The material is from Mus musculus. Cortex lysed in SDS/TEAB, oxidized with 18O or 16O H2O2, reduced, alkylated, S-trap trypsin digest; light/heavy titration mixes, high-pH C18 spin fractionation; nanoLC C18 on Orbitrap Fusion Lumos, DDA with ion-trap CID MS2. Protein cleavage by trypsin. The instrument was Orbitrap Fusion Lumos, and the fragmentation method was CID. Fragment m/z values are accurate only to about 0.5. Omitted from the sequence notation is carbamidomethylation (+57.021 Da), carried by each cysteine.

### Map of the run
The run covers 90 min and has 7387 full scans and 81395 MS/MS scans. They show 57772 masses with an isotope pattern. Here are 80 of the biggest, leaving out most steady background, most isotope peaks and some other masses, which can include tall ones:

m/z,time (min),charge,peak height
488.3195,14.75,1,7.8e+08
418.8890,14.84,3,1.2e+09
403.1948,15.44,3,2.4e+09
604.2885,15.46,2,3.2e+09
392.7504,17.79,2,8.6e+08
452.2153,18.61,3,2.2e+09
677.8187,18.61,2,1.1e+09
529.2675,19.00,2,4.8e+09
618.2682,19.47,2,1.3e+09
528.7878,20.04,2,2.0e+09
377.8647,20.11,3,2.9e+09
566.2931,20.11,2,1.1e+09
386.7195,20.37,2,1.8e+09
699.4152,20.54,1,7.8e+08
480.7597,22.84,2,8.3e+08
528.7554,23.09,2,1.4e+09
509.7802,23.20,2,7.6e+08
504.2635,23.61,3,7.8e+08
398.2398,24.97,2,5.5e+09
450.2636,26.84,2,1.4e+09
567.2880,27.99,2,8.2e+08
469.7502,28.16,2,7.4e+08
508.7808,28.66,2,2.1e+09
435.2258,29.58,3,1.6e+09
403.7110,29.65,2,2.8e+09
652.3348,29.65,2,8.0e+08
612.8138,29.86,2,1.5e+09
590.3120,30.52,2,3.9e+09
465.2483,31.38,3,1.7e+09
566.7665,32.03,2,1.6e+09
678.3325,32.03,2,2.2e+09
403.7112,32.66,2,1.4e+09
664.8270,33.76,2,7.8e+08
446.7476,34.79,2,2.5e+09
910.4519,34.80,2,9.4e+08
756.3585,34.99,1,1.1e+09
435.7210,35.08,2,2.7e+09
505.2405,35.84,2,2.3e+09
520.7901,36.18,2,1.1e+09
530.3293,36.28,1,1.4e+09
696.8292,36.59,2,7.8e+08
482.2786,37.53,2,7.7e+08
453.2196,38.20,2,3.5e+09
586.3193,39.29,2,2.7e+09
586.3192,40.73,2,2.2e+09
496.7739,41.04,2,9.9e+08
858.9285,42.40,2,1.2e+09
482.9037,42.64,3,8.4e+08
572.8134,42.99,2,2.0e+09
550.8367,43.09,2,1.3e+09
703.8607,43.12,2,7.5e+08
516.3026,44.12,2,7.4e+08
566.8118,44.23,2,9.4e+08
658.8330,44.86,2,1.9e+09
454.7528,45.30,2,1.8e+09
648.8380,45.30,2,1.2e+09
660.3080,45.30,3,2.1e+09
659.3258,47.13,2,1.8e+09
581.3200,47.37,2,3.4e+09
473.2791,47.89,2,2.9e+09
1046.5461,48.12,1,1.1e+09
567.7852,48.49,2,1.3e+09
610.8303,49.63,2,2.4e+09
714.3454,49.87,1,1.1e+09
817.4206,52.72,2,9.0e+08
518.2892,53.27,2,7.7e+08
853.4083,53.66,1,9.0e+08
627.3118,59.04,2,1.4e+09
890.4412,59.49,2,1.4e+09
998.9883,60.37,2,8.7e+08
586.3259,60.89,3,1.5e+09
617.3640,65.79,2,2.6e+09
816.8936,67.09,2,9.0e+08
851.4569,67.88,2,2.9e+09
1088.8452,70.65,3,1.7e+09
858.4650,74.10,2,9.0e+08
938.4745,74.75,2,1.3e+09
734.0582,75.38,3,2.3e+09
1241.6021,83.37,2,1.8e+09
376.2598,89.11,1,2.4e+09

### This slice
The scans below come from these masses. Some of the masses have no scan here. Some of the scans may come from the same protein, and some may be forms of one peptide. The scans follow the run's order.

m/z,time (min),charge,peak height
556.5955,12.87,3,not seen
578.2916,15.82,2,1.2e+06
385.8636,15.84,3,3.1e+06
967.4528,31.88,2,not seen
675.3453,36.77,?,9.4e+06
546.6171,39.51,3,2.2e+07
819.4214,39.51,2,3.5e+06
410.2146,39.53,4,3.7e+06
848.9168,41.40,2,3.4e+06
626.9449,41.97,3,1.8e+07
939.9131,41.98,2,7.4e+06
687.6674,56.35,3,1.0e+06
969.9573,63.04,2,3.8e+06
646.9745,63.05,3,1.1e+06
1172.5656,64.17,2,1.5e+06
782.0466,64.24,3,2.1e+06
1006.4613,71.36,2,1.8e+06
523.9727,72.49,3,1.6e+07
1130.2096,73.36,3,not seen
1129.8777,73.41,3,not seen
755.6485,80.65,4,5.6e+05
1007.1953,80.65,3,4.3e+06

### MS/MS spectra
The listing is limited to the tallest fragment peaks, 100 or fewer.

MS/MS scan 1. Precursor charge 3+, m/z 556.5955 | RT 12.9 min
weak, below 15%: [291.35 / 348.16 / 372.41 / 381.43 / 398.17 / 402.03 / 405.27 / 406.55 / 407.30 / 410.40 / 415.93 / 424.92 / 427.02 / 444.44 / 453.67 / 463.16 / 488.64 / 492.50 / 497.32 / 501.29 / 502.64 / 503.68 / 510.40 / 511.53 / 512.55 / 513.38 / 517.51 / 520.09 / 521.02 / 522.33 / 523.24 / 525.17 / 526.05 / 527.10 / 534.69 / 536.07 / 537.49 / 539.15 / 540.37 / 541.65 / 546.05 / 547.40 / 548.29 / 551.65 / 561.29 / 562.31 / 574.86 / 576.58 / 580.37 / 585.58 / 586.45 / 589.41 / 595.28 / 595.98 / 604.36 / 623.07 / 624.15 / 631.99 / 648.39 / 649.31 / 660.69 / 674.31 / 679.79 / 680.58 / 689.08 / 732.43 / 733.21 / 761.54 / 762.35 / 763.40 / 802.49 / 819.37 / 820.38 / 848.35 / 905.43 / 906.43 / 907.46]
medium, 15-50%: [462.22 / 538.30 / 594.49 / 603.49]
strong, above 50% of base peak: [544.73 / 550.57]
Top hit: RTNSTGGSSGNSVGGGSGK via the M+1 peak
How sure: confident
Protein: ELKS/Rab6-interacting/CAST family member 1 (Erc1, Q99MI1)
Peak identities:
405.27 → y5
462.22 → y6
561.29 → y7
762.35 → y9
819.37 → y10
906.43 → y11
497.32 → y12++
848.35 → b9
905.43 → b10
510.40 → b11++
603.49 → b13++
631.99 → b14++
732.43 → b17++
544.73 → b12-H2O++
594.49 → b13-H2O++
550.57 → p-H2O+++
463.16 → y6 iso1
763.40 → y9 iso1
820.38 → y10 iso1

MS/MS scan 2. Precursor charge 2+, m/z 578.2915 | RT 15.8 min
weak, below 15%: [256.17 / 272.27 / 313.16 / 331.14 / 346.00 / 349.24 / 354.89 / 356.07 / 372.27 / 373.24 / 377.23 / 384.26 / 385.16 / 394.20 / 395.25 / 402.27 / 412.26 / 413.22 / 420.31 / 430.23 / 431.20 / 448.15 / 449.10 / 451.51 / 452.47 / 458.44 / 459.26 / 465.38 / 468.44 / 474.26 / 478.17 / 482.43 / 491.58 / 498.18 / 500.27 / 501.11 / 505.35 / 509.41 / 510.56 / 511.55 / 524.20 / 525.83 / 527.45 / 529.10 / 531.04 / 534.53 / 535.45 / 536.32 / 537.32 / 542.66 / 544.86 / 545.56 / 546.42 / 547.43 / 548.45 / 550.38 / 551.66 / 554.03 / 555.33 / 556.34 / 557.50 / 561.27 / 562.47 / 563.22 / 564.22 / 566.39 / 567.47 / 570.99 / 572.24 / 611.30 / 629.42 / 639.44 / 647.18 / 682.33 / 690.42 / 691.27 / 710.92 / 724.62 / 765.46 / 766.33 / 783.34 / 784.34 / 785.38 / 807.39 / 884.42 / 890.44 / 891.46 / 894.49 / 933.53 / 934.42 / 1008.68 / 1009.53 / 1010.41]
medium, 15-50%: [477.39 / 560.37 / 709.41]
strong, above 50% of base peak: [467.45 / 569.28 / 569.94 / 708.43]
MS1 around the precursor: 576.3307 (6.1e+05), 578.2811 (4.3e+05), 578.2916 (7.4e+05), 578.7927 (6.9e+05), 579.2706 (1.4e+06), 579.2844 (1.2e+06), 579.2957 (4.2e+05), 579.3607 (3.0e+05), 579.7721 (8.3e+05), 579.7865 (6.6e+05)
Top hit: SSSSVPHTTPR
How sure: confident
Protein: Neuronal tyrosine-phosphorylated phosphoinositide-3-kinase adapter 2 (Nyap2, Q8BM65)
Peak identities:
272.27 → y2
474.26 → y4
611.30 → y5
708.43 → y6
807.39 → y7
448.15 → b5
682.33 → b7
783.34 → b8
884.42 → b9
331.14 → b4-H2O
430.23 → b5-H2O
491.58 → y9++ or b10++
569.28 → p-H2O++
431.20 → b5-H2O iso1
449.10 → b5 iso1
709.41 → y6 iso1

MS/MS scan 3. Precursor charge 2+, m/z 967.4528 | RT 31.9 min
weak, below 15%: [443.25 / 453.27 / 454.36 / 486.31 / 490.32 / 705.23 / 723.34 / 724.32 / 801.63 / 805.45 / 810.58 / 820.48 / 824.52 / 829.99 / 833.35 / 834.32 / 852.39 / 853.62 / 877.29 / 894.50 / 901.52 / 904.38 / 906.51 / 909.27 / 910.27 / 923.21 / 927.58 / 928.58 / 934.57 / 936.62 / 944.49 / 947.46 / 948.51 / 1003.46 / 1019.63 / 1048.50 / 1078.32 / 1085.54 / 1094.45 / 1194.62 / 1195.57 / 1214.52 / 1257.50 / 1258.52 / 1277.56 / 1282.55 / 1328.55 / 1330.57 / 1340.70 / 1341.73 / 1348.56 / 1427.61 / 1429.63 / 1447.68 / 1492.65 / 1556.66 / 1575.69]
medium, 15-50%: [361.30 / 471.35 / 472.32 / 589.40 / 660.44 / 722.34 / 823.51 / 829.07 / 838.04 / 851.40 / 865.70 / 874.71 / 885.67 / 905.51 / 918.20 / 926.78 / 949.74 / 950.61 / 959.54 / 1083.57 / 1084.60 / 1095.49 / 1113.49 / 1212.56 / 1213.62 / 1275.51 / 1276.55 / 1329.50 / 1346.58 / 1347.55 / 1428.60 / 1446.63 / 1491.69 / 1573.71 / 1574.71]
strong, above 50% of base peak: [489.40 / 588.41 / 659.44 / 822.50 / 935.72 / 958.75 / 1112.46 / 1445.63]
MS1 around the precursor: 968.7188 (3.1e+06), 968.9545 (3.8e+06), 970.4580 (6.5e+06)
Top hit: no reliable match

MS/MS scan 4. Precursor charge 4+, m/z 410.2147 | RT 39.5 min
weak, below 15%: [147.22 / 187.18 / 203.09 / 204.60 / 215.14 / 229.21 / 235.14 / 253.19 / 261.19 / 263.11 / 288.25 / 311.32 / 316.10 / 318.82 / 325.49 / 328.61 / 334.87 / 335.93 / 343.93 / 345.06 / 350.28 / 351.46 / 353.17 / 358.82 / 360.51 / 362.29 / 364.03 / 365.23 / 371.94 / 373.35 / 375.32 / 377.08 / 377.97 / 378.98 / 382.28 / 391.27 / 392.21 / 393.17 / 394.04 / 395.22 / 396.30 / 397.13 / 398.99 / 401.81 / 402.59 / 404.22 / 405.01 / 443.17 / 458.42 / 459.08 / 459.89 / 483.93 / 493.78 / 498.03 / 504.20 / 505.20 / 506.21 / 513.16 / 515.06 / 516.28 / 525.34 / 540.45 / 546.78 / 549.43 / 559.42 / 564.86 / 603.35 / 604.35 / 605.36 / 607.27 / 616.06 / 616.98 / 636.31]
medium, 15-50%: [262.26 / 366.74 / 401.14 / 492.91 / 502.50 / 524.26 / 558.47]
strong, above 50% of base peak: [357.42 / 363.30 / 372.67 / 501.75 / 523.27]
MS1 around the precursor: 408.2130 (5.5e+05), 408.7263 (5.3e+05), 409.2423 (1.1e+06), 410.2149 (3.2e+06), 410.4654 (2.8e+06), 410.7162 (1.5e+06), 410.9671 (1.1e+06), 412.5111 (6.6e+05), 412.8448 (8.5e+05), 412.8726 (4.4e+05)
Top hit: KKDEISVDSLDFNK
How sure: confident
Protein: Serine/threonine-protein phosphatase 2A 55 kDa regulatory subunit B alpha isoform (Ppp2r2a, Q6P1F6) (or a close relative)
Peak identities:
372.67 → b3
501.75 → b4
401.14 → b7++
458.42 → b8++
558.47 → b10++
616.06 → b11++

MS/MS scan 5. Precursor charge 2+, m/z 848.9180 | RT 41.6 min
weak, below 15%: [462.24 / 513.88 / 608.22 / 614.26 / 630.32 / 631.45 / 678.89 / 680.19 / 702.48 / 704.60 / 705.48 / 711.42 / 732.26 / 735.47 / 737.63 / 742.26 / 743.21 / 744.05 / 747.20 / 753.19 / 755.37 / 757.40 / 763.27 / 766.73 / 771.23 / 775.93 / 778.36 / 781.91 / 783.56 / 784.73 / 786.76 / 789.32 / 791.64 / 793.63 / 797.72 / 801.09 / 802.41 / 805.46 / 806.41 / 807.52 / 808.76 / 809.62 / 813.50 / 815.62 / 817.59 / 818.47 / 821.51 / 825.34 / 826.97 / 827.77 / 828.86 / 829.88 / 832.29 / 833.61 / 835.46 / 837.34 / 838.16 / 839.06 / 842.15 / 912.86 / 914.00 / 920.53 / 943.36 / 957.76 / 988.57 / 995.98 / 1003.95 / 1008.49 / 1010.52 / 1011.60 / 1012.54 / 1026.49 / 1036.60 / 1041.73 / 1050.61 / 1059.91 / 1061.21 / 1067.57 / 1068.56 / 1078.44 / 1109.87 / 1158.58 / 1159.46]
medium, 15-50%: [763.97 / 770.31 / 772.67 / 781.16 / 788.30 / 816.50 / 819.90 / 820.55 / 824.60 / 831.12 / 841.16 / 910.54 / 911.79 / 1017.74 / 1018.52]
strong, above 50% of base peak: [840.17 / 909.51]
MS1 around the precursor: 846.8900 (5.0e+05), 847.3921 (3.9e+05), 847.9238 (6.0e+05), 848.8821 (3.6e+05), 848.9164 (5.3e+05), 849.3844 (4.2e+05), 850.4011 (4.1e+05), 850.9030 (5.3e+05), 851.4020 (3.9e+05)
Top hit: AQEWDGTPGPPVVTSR
How sure: probable
Protein: Neuronal tyrosine-phosphorylated phosphoinositide-3-kinase adapter 2 (Nyap2, Q8BM65)
Peak identities:
462.24 → y4
755.37 → y7
909.51 → y9
1010.52 → y10
1067.57 → y11
630.32 → b5
788.30 → b7
770.31 → b7-H2O
840.17 → p-H2O++
789.32 → b7 iso1
910.54 → y9 iso1
1068.56 → y11 iso1

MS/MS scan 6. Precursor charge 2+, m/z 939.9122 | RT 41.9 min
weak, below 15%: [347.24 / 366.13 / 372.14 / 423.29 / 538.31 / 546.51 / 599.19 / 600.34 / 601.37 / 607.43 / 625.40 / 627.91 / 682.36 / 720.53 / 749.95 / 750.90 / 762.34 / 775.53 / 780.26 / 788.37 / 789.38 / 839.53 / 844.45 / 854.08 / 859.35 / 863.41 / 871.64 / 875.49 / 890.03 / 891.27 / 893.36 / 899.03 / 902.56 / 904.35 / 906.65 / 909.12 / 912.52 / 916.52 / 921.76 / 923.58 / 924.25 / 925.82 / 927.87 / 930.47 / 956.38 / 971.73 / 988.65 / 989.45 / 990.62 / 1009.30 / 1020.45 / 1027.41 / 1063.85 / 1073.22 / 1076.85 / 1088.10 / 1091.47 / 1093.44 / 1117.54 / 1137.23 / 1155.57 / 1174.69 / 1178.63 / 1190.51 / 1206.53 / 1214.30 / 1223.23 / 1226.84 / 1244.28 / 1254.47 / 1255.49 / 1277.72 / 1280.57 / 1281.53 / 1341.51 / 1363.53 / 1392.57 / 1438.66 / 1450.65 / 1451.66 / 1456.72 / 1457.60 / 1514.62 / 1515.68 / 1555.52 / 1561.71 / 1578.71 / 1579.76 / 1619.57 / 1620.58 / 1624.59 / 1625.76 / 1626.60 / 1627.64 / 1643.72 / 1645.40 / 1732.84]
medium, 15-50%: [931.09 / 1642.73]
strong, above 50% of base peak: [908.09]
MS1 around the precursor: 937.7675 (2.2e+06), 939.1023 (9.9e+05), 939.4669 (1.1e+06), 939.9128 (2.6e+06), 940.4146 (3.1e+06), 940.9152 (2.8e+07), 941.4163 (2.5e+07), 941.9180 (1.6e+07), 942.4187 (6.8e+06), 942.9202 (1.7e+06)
Top hit: HVQSM[Oxidation]YEEAYSDYLK
How sure: confident
Protein: Tetraspanin-2 (Tspan2, Q922J6)
Peak identities:
423.29 → y3
538.31 → y4
625.40 → y5
788.37 → y6
859.35 → y7
1117.54 → y9
1280.57 → y10
1514.62 → y12
1642.73 → y13
599.19 → b5
762.34 → b6
891.27 → b7
1020.45 → b8
1091.47 → b9
1254.47 → b10
1456.72 → b12
1619.57 → b13
1732.84 → b14
1625.76 → y13-NH3
347.24 → b3-H2O
863.41 → a7
931.09 → p-H2O++
789.38 → y6 iso1
1255.49 → b10 iso1
1281.53 → y10 iso1
1457.60 → b12 iso1
1515.68 → y12 iso1
1620.58 → b13 iso1
1626.60 → y13-NH3 iso1
1643.72 → y13 iso1

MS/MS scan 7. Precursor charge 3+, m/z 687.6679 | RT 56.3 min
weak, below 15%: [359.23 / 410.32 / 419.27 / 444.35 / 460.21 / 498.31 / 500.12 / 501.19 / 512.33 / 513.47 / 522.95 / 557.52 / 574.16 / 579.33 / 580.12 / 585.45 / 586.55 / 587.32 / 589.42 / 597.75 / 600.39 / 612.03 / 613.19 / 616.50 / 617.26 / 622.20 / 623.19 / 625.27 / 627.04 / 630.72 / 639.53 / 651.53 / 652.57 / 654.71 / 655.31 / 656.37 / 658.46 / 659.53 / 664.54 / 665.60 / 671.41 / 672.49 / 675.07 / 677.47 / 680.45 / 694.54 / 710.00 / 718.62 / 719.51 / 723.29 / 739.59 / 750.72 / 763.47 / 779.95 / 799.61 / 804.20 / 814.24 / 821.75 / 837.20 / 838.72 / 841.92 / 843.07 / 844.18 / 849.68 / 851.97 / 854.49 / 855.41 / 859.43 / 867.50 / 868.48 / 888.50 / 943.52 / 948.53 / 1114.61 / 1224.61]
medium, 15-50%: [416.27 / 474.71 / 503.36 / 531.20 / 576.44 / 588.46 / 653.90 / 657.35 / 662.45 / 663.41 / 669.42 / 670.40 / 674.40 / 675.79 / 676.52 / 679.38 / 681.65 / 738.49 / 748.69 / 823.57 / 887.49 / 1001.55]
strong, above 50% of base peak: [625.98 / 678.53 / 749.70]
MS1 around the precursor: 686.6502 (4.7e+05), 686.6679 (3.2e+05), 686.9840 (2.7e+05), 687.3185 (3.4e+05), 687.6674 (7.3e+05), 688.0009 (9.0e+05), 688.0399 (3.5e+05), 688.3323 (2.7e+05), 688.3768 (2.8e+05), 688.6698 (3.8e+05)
Top hit: APITELLEQN[Deamidated]GGYGNSGPSR
How sure: confident
Protein: Cyclin-G-associated kinase (Gak, Q99KY4)
Peak identities:
359.23 → y3
416.27 → y4
503.36 → y5
617.26 → y6
674.40 → y7
419.27 → y8++
597.75 → y12++
662.45 → y13++
512.33 → b5
625.27 → b6
738.49 → b7
867.50 → b8
1224.61 → b12
613.19 → b12++
694.54 → b13++
779.95 → b15++
823.57 → b16++
851.97 → b17++
600.39 → y6-NH3
657.35 → y7-NH3
681.65 → p-H2O+++
868.48 → b8 iso1

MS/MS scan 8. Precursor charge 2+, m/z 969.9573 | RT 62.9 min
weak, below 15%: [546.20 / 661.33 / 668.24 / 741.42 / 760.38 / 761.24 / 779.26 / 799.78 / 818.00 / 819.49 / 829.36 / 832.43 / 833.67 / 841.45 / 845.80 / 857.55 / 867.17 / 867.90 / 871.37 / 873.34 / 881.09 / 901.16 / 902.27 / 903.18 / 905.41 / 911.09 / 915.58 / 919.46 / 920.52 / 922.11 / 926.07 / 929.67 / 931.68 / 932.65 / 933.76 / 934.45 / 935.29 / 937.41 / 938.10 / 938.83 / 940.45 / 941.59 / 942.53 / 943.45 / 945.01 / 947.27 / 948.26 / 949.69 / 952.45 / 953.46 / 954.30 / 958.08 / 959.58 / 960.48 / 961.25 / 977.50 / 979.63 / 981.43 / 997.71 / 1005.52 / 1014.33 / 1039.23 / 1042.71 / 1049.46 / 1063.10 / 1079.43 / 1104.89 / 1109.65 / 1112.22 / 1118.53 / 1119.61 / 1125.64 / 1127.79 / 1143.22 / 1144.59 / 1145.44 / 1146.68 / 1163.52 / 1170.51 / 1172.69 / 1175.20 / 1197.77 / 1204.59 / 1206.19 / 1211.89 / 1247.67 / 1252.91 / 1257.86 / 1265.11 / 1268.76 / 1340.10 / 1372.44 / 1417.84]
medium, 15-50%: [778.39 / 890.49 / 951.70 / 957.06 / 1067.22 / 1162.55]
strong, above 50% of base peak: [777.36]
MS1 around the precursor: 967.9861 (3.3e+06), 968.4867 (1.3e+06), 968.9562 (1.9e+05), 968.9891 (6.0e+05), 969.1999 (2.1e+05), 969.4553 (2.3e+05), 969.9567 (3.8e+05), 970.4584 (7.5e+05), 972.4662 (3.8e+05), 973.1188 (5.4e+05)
Top hit: VSENDFEDLLPNQGFSK
How sure: probable
Protein: Cyclin-G-associated kinase (Gak, Q99KY4)
Peak identities:
777.36 → y7
890.49 → y8
1118.53 → y10
1247.67 → y11
1049.46 → b9
1162.55 → b10
760.38 → y7-NH3
1144.59 → b10-H2O
778.39 → y7 iso1
1119.61 → y10 iso1
1163.52 → b10 iso1

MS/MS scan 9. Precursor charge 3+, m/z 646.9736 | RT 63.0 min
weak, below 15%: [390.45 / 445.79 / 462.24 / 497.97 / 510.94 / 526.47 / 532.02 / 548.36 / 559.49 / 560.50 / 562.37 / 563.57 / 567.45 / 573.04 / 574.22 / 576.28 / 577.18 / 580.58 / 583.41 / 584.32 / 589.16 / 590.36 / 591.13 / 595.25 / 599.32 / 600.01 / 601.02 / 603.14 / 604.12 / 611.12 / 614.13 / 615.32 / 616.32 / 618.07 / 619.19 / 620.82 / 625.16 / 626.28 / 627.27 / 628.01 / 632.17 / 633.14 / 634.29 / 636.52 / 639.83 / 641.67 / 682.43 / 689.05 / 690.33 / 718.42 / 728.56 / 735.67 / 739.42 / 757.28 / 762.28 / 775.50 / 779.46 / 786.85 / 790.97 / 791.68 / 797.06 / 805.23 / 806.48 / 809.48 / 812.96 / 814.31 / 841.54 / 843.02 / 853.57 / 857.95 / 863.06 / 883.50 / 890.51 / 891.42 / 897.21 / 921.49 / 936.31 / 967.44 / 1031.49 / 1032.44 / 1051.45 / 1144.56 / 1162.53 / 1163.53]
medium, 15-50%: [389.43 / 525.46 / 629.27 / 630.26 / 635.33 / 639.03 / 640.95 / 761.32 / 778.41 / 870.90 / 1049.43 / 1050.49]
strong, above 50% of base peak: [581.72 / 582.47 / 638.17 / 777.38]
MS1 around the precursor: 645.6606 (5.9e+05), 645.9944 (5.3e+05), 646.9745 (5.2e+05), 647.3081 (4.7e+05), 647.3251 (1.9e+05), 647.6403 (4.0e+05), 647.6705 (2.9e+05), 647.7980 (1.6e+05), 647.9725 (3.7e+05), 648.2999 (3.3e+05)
Same neutral mass as scan 8, at another charge and at about the same time. The peaks in common include that scan's b9, b10, y7 and y8.
Top hit: VSENDFEDLLPNQGFSK
How sure: probable
Protein: Cyclin-G-associated kinase (Gak, Q99KY4)
Peak identities:
777.38 → y7
389.43 → y7++
890.51 → y8
445.79 → y8++
936.31 → b8
1049.43 → b9
525.46 → b9++
1162.53 → b10
581.72 → b10++
640.95 → p-H2O+++
778.41 → y7 iso1
1050.49 → b9 iso1
1163.53 → b10 iso1

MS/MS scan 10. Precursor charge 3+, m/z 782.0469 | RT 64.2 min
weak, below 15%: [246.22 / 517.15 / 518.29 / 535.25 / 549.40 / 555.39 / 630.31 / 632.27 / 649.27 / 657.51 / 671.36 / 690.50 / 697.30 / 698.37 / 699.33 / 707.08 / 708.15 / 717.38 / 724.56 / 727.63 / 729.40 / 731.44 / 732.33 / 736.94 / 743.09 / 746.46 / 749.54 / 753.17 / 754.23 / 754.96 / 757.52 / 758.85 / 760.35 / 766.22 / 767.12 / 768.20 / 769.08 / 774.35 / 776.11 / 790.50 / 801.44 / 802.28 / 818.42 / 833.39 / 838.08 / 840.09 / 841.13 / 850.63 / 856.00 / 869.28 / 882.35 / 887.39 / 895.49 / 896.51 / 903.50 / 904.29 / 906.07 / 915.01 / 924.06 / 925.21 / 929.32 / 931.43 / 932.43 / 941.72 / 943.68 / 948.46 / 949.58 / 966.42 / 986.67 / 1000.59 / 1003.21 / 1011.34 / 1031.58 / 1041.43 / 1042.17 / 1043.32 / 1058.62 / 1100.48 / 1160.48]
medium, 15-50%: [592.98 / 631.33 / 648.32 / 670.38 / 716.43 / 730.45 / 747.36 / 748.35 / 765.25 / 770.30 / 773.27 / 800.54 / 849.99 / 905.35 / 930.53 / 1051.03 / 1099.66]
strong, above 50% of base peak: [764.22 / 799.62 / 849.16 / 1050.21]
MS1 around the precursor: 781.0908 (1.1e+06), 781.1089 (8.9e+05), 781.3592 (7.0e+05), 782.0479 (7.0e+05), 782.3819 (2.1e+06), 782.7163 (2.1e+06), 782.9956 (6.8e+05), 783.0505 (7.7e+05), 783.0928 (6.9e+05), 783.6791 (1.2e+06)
Top hit: EGNYAIVANVESM[Oxidation]DYDPLVVK via the M+2 peak
How sure: confident
Protein: Exocyst complex component 4 (Exoc4, O35382)
Peak identities:
246.22 → y2
555.39 → y5
670.38 → y6
833.39 → y7
948.46 → y8
535.25 → b5
648.32 → b6
747.36 → b7
818.42 → b8
932.43 → b9
1031.58 → b10
1160.48 → b11
930.53 → y8-H2O
517.15 → b5-H2O
630.31 → b6-H2O
631.33 → b6-NH3
729.40 → b7-H2O
746.46 → b14-H2O++
632.27 → b6-NH3 iso1
649.27 → b6 iso1
671.36 → y6 iso1
748.35 → b7 iso1
931.43 → y8-H2O iso1
949.58 → y8 iso1

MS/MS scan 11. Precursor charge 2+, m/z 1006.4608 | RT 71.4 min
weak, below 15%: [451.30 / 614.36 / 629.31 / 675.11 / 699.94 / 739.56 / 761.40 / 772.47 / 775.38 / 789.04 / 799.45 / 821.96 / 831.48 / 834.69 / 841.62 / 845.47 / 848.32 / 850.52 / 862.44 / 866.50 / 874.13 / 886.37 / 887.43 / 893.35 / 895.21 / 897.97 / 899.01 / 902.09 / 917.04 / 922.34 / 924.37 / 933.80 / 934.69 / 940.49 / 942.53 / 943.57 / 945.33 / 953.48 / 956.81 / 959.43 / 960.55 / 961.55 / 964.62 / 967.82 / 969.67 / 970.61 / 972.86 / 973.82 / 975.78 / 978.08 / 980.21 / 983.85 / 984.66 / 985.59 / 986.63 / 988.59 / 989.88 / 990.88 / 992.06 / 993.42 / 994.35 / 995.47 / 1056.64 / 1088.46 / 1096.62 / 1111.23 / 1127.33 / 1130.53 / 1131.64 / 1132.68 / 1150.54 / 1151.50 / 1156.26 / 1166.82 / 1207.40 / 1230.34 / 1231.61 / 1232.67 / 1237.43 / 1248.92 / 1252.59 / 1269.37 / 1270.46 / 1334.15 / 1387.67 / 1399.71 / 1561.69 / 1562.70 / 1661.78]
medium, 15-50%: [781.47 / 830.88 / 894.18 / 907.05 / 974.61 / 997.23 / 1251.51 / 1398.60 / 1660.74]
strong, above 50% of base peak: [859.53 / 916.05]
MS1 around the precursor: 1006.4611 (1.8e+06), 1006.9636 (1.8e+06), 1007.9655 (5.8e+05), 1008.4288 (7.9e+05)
Top hit: DLSSEDKSPEYFYVGLY
How sure: confident
Protein: Tetraspanin-2 (Tspan2, Q922J6)
Peak identities:
451.30 → y4
614.36 → y5
761.40 → y6
924.37 → y7
1150.54 → y9
775.38 → b7
862.44 → b8
959.43 → b9
1088.46 → b10
1251.51 → b11
1398.60 → b12
1561.69 → b13
781.47 → b13++
1660.74 → b14
830.88 → b14++
859.53 → b15++
916.05 → b16++
629.31 → b6-H2O
997.23 → p-H2O++
1151.50 → y9 iso1
1252.59 → b11 iso1
1399.71 → b12 iso1
1562.70 → b13 iso1
1661.78 → b14 iso1

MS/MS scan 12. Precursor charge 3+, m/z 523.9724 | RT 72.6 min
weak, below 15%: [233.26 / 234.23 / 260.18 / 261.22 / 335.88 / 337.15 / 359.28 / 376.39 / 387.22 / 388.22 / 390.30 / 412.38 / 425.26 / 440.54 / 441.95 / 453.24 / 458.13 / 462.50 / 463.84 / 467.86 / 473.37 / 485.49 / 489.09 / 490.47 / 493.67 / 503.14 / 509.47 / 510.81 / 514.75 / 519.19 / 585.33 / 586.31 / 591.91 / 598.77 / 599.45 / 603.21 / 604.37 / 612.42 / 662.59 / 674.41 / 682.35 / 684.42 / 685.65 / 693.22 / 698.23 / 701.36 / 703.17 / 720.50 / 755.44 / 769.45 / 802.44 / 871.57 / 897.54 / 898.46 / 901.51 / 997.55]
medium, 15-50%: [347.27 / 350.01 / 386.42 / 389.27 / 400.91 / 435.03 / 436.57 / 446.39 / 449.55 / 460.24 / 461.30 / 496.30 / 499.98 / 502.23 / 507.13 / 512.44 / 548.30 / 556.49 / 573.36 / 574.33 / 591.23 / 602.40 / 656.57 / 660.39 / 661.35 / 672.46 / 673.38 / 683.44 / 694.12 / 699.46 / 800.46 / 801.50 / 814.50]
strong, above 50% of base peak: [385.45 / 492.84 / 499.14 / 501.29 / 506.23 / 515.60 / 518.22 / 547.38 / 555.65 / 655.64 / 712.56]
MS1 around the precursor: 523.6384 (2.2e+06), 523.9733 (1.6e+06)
Top hit: MTPLQKAQVVDLVK
How sure: probable
Next best: LASQANIAQVLAELK via the M+1 peak - unlikely
Protein: Phospholipid-transporting ATPase FetA (Atp8b5, A3FIN4)
Peak identities (first sequence):
359.28 → y3
573.36 → y5
672.46 → y6
800.46 → y7
400.91 → y7++
871.57 → y8
436.57 → y8++
699.46 → b6
449.55 → b8++
997.55 → b9
499.14 → b9++
712.56 → b13++
425.26 → b4-H2O
682.35 → b6-NH3
518.22 → p-H2O+++

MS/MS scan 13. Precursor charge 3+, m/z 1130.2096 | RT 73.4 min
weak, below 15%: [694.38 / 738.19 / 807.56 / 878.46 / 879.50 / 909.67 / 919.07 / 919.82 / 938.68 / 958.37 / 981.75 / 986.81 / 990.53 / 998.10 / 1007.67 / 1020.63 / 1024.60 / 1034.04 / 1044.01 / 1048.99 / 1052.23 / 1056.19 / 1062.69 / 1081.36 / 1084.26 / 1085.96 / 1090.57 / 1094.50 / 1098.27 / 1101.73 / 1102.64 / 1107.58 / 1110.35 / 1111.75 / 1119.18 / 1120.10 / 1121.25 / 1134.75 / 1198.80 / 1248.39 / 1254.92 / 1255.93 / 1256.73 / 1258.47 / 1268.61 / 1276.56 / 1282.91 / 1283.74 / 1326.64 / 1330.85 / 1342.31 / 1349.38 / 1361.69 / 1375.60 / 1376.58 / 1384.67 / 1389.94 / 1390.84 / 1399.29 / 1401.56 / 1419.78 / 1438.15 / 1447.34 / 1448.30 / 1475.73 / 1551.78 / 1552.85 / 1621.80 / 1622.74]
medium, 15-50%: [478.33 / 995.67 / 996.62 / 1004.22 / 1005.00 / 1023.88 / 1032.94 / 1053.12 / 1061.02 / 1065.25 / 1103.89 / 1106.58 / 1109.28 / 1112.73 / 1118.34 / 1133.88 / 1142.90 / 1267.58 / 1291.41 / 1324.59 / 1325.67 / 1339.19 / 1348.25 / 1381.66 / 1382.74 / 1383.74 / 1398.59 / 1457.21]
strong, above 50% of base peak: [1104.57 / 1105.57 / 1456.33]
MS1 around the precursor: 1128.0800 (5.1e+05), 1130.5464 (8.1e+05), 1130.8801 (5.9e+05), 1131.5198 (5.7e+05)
Top hit: GYSFGHPSSVAGEVVFNTGLGGYPEALTDPAYK via the M+1 peak
How sure: possible
Next best: GYSFGHPSSVAGEVVFN[Deamidated]TGLGGYPEALTDPAYK - unlikely
Protein: Carbamoyl-phosphate synthase [ammonia], mitochondrial (Cps1, Q8C196), if the peptide is right
Peak identities (first sequence):
478.33 → y4
694.38 → y6
807.56 → y7
878.46 → y8
1104.57 → y10
1267.58 → y11
1324.59 → y12
1381.66 → y13
1551.78 → y15
1121.25 → y21++
1090.57 → b11
1276.56 → b13
1375.60 → b14
1621.80 → b16
919.07 → b18++
1004.22 → b20++
1032.94 → b21++
1061.02 → b22++
1255.93 → b25++
1291.41 → b26++
1258.47 → b13-H2O
879.50 → y8 iso1
1268.61 → y11 iso1
1376.58 → b14 iso1
1382.74 → y13 iso1
1552.85 → y15 iso1
1622.74 → b16 iso1

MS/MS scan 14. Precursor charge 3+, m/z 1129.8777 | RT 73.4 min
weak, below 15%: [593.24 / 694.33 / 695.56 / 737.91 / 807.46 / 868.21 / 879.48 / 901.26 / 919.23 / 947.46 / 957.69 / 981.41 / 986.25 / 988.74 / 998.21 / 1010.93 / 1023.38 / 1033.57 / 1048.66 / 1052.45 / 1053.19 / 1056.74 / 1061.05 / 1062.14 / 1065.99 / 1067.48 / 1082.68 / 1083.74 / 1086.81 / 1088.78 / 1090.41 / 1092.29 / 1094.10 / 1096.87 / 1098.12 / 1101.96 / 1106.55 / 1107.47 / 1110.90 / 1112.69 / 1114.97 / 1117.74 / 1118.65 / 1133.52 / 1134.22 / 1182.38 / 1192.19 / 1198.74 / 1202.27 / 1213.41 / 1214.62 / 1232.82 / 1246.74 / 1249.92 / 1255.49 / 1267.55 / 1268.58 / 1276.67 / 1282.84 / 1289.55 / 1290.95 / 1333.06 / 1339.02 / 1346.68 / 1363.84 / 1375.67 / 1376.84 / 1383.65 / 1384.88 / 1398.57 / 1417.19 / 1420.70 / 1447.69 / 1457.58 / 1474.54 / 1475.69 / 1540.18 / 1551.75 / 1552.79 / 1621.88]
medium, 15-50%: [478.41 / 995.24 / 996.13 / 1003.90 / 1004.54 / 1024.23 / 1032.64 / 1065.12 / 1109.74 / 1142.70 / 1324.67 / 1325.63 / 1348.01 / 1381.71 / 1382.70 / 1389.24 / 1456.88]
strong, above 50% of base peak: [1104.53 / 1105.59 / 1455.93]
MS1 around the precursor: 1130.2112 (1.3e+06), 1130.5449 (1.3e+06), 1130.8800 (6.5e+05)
Top hit: GYSFGHPSSVAGEVVFNTGLGGYPEALTDPAYK
How sure: confident
Protein: Carbamoyl-phosphate synthase [ammonia], mitochondrial (Cps1, Q8C196)
Peak identities:
478.41 → y4
593.24 → y5
694.33 → y6
807.46 → y7
1104.53 → y10
1267.55 → y11
1324.67 → y12
1381.71 → y13
1551.75 → y15
957.69 → y18++
1090.41 → b11
1276.67 → b13
1375.67 → b14
1474.54 → b15
737.91 → b15++
1621.88 → b16
919.23 → b18++
947.46 → b19++
1003.90 → b20++
1032.64 → b21++
1061.05 → b22++
1142.70 → b23++
1255.49 → b25++
1348.01 → b27++
1398.57 → b28++
1455.93 → b29++
995.24 → b20-H2O++
1246.74 → b25-H2O++
1105.59 → y10 iso1
1325.63 → y12 iso1
1376.84 → b14 iso1
1382.70 → y13 iso1
1475.69 → b15 iso1
1552.79 → y15 iso1

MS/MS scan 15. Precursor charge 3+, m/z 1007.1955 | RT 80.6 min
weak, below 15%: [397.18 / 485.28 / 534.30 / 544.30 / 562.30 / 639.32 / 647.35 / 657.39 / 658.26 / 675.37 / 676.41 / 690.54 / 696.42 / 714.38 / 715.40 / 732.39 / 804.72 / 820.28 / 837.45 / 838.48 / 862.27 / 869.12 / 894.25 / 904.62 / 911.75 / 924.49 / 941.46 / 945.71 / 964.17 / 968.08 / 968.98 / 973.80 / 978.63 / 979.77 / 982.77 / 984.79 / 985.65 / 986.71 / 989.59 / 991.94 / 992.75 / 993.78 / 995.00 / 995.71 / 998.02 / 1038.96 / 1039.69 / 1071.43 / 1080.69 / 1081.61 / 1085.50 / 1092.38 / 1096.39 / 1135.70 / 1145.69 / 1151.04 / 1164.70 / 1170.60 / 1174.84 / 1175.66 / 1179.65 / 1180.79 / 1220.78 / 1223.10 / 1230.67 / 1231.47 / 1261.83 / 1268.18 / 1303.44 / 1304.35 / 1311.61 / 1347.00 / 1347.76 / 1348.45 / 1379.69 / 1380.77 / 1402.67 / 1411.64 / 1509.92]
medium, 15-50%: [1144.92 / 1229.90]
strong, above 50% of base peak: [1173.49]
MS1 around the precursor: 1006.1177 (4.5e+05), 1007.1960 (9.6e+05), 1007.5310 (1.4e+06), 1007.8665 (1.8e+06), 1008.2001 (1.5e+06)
Top hit: TPESFLGPNAALVDLDSLVSRPGPTPPGSK
How sure: confident
Protein: Epsin-1 (Epn1, Q80VP1)
Peak identities:
837.45 → y9
1080.69 → y11
690.54 → y14++
804.72 → y16++
968.08 → y19++
1096.39 → y22++
1144.92 → y23++
1173.49 → y24++
1229.90 → y25++
1303.44 → y26++
1347.00 → y27++
1411.64 → y28++
973.80 → y29+++
675.37 → b6
1092.38 → b21++
544.30 → b5-H2O
657.39 → b6-H2O
714.38 → b7-H2O
658.26 → b6-H2O iso1
676.41 → b6 iso1
715.40 → b7-H2O iso1
838.48 → y9 iso1
1081.61 → y11 iso1

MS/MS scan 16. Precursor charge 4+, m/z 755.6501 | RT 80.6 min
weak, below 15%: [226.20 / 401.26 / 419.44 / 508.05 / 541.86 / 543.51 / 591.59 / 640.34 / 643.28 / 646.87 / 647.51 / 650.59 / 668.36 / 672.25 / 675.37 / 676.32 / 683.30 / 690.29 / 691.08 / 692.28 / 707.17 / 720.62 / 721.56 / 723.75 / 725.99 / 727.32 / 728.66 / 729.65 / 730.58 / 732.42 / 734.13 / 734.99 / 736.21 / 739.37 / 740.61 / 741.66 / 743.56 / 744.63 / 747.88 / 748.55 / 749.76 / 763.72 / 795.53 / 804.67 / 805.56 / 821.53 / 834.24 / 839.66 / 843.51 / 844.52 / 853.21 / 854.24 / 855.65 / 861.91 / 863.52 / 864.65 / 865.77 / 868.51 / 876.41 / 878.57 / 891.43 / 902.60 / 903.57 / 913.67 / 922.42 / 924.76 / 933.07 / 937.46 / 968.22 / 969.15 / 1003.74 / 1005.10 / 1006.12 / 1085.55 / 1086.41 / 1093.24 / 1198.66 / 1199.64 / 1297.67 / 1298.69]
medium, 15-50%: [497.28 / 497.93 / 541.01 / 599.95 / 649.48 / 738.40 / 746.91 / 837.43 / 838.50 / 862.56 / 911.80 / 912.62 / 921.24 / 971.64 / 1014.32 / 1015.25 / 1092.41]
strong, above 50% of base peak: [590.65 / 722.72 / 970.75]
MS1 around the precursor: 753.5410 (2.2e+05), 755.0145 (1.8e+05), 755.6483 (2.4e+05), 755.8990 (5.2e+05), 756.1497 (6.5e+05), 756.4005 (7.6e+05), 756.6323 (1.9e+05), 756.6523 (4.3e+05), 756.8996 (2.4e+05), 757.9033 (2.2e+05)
Same neutral mass as scan 15, in a different charge state and at about the same time. Shared peaks include scan 15's b6, b21++, y9, y14++, y16++ and y19++.
Top hit: TPESFLGPNAALVDLDSLVSRPGPTPPGSK
How sure: confident
Protein: Epsin-1 (Epn1, Q80VP1)
Peak identities:
683.30 → y7
837.43 → y9
419.44 → y9++
497.28 → y10++
541.01 → y11++
590.65 → y12++
690.29 → y14++
804.67 → y16++
861.91 → y17++
911.80 → y18++
968.22 → y19++
1003.74 → y20++
675.37 → b6
732.42 → b7
1085.55 → b11
543.51 → b11++
1198.66 → b12
599.95 → b12++
1297.67 → b13
649.48 → b13++
864.65 → b17++
921.24 → b18++
970.75 → b19++
1092.41 → b21++
1005.10 → b20-H2O++
1014.32 → b20++ or b10
838.50 → y9 iso1
1086.41 → b11 iso1
1199.64 → b12 iso1

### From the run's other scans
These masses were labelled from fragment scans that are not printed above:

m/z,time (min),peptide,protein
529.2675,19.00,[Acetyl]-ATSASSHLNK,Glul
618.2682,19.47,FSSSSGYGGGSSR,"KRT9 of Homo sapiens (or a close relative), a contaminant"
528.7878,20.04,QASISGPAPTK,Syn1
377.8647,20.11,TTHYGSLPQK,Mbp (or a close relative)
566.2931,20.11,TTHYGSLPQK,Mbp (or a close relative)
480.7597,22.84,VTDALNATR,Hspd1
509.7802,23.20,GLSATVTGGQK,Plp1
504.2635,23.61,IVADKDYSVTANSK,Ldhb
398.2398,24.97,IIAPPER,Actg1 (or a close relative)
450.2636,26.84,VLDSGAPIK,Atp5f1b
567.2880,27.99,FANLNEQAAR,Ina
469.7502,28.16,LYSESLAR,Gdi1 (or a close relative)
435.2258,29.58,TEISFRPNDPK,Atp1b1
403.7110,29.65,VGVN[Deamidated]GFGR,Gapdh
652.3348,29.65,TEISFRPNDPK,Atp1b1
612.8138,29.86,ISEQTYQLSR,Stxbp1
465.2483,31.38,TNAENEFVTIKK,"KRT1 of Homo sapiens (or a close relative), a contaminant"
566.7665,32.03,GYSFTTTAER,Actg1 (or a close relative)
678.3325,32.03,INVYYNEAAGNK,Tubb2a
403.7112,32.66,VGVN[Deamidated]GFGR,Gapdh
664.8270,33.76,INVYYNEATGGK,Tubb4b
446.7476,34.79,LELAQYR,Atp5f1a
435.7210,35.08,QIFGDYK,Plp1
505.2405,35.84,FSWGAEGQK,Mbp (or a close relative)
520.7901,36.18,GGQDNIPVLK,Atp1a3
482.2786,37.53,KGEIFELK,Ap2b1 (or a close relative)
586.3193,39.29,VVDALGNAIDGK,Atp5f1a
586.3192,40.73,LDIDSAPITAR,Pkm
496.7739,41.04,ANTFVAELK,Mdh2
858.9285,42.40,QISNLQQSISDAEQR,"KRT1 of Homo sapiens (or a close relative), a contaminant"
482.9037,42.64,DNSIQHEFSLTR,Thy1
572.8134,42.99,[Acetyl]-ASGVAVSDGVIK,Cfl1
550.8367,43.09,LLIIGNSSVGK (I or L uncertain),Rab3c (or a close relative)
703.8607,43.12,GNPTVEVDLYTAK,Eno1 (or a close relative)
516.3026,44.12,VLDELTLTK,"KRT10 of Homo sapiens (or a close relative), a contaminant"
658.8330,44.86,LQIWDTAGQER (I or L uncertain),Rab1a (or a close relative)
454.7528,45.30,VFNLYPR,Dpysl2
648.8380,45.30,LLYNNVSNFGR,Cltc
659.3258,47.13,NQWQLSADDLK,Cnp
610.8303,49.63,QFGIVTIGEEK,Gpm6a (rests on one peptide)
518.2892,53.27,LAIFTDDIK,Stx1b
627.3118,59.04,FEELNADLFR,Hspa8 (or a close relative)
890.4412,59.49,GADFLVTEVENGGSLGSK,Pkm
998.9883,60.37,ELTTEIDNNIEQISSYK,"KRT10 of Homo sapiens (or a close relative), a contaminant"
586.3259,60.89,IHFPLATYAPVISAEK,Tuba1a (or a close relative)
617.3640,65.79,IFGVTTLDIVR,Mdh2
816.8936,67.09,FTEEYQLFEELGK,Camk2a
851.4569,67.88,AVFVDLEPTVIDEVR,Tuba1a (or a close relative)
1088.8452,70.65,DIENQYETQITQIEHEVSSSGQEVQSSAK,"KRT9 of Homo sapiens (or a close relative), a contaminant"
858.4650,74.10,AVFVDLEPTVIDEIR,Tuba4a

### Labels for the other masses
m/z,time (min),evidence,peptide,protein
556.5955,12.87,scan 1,RTNSTGGSSGNSVGGGSGK via the M+1 peak,Erc1
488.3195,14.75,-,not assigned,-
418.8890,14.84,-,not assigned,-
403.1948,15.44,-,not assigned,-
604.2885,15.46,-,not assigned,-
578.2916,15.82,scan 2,SSSSVPHTTPR,Nyap2
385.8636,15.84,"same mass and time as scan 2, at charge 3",SSSSVPHTTPR,Nyap2
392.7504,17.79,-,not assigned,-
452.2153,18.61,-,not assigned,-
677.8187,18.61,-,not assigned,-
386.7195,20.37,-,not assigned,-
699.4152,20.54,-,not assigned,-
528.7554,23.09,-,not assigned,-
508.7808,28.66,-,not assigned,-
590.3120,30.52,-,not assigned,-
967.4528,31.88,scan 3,not assigned,-
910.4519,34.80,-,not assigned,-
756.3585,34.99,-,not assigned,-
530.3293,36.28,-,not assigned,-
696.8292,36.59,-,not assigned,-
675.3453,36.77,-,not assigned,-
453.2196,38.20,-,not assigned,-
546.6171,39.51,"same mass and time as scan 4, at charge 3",KKDEISVDSLDFNK,Ppp2r2a (or a close relative)
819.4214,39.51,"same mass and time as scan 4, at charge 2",KKDEISVDSLDFNK,Ppp2r2a (or a close relative)
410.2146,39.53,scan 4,KKDEISVDSLDFNK,Ppp2r2a (or a close relative)
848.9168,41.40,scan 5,AQEWDGTPGPPVVTSR,Nyap2
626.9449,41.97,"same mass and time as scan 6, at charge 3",HVQSM[Oxidation]YEEAYSDYLK,Tspan2
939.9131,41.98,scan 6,HVQSM[Oxidation]YEEAYSDYLK,Tspan2
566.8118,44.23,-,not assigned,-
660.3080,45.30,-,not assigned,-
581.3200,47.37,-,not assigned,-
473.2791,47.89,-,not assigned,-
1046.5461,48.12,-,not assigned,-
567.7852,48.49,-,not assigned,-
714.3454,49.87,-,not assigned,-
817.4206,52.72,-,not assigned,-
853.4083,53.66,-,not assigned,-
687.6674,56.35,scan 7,APITELLEQN[Deamidated]GGYGNSGPSR,Gak
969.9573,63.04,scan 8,VSENDFEDLLPNQGFSK,Gak
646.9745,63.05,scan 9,VSENDFEDLLPNQGFSK,Gak
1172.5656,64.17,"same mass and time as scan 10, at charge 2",EGNYAIVANVESM[Oxidation]DYDPLVVK via the M+2 peak,Exoc4
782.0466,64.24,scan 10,EGNYAIVANVESM[Oxidation]DYDPLVVK via the M+2 peak,Exoc4
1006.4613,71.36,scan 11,DLSSEDKSPEYFYVGLY,Tspan2
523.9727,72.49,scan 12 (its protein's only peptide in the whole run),MTPLQKAQVVDLVK,Atp8b5 (rests on one peptide)
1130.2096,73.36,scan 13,GYSFGHPSSVAGEVVFNTGLGGYPEALTDPAYK via the M+1 peak (only a guess),"Cps1, if the peptide is right"
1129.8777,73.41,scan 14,GYSFGHPSSVAGEVVFNTGLGGYPEALTDPAYK,Cps1
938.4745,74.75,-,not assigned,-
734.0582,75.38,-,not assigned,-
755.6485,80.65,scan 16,TPESFLGPNAALVDLDSLVSRPGPTPPGSK,Epn1
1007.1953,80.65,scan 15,TPESFLGPNAALVDLDSLVSRPGPTPPGSK,Epn1
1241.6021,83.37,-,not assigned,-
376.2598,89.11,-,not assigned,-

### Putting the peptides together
- Scans 2 and 5: 2 peptides of Neuronal tyrosine-phosphorylated phosphoinositide-3-kinase adapter 2 (Nyap2, Q8BM65). These scans cover residues 497-507 and 606-621 of its 682 residues.
- Scans 6 and 11: 2 peptides of Tetraspanin-2 (Tspan2, Q922J6). These scans cover residues 44-60 and 119-133 of its 221 residues.
- Scans 7, 8 and 9: 2 peptides of Cyclin-G-associated kinase (Gak, Q99KY4). These scans cover residues 326-345 and 1170-1186 of its 1305 residues.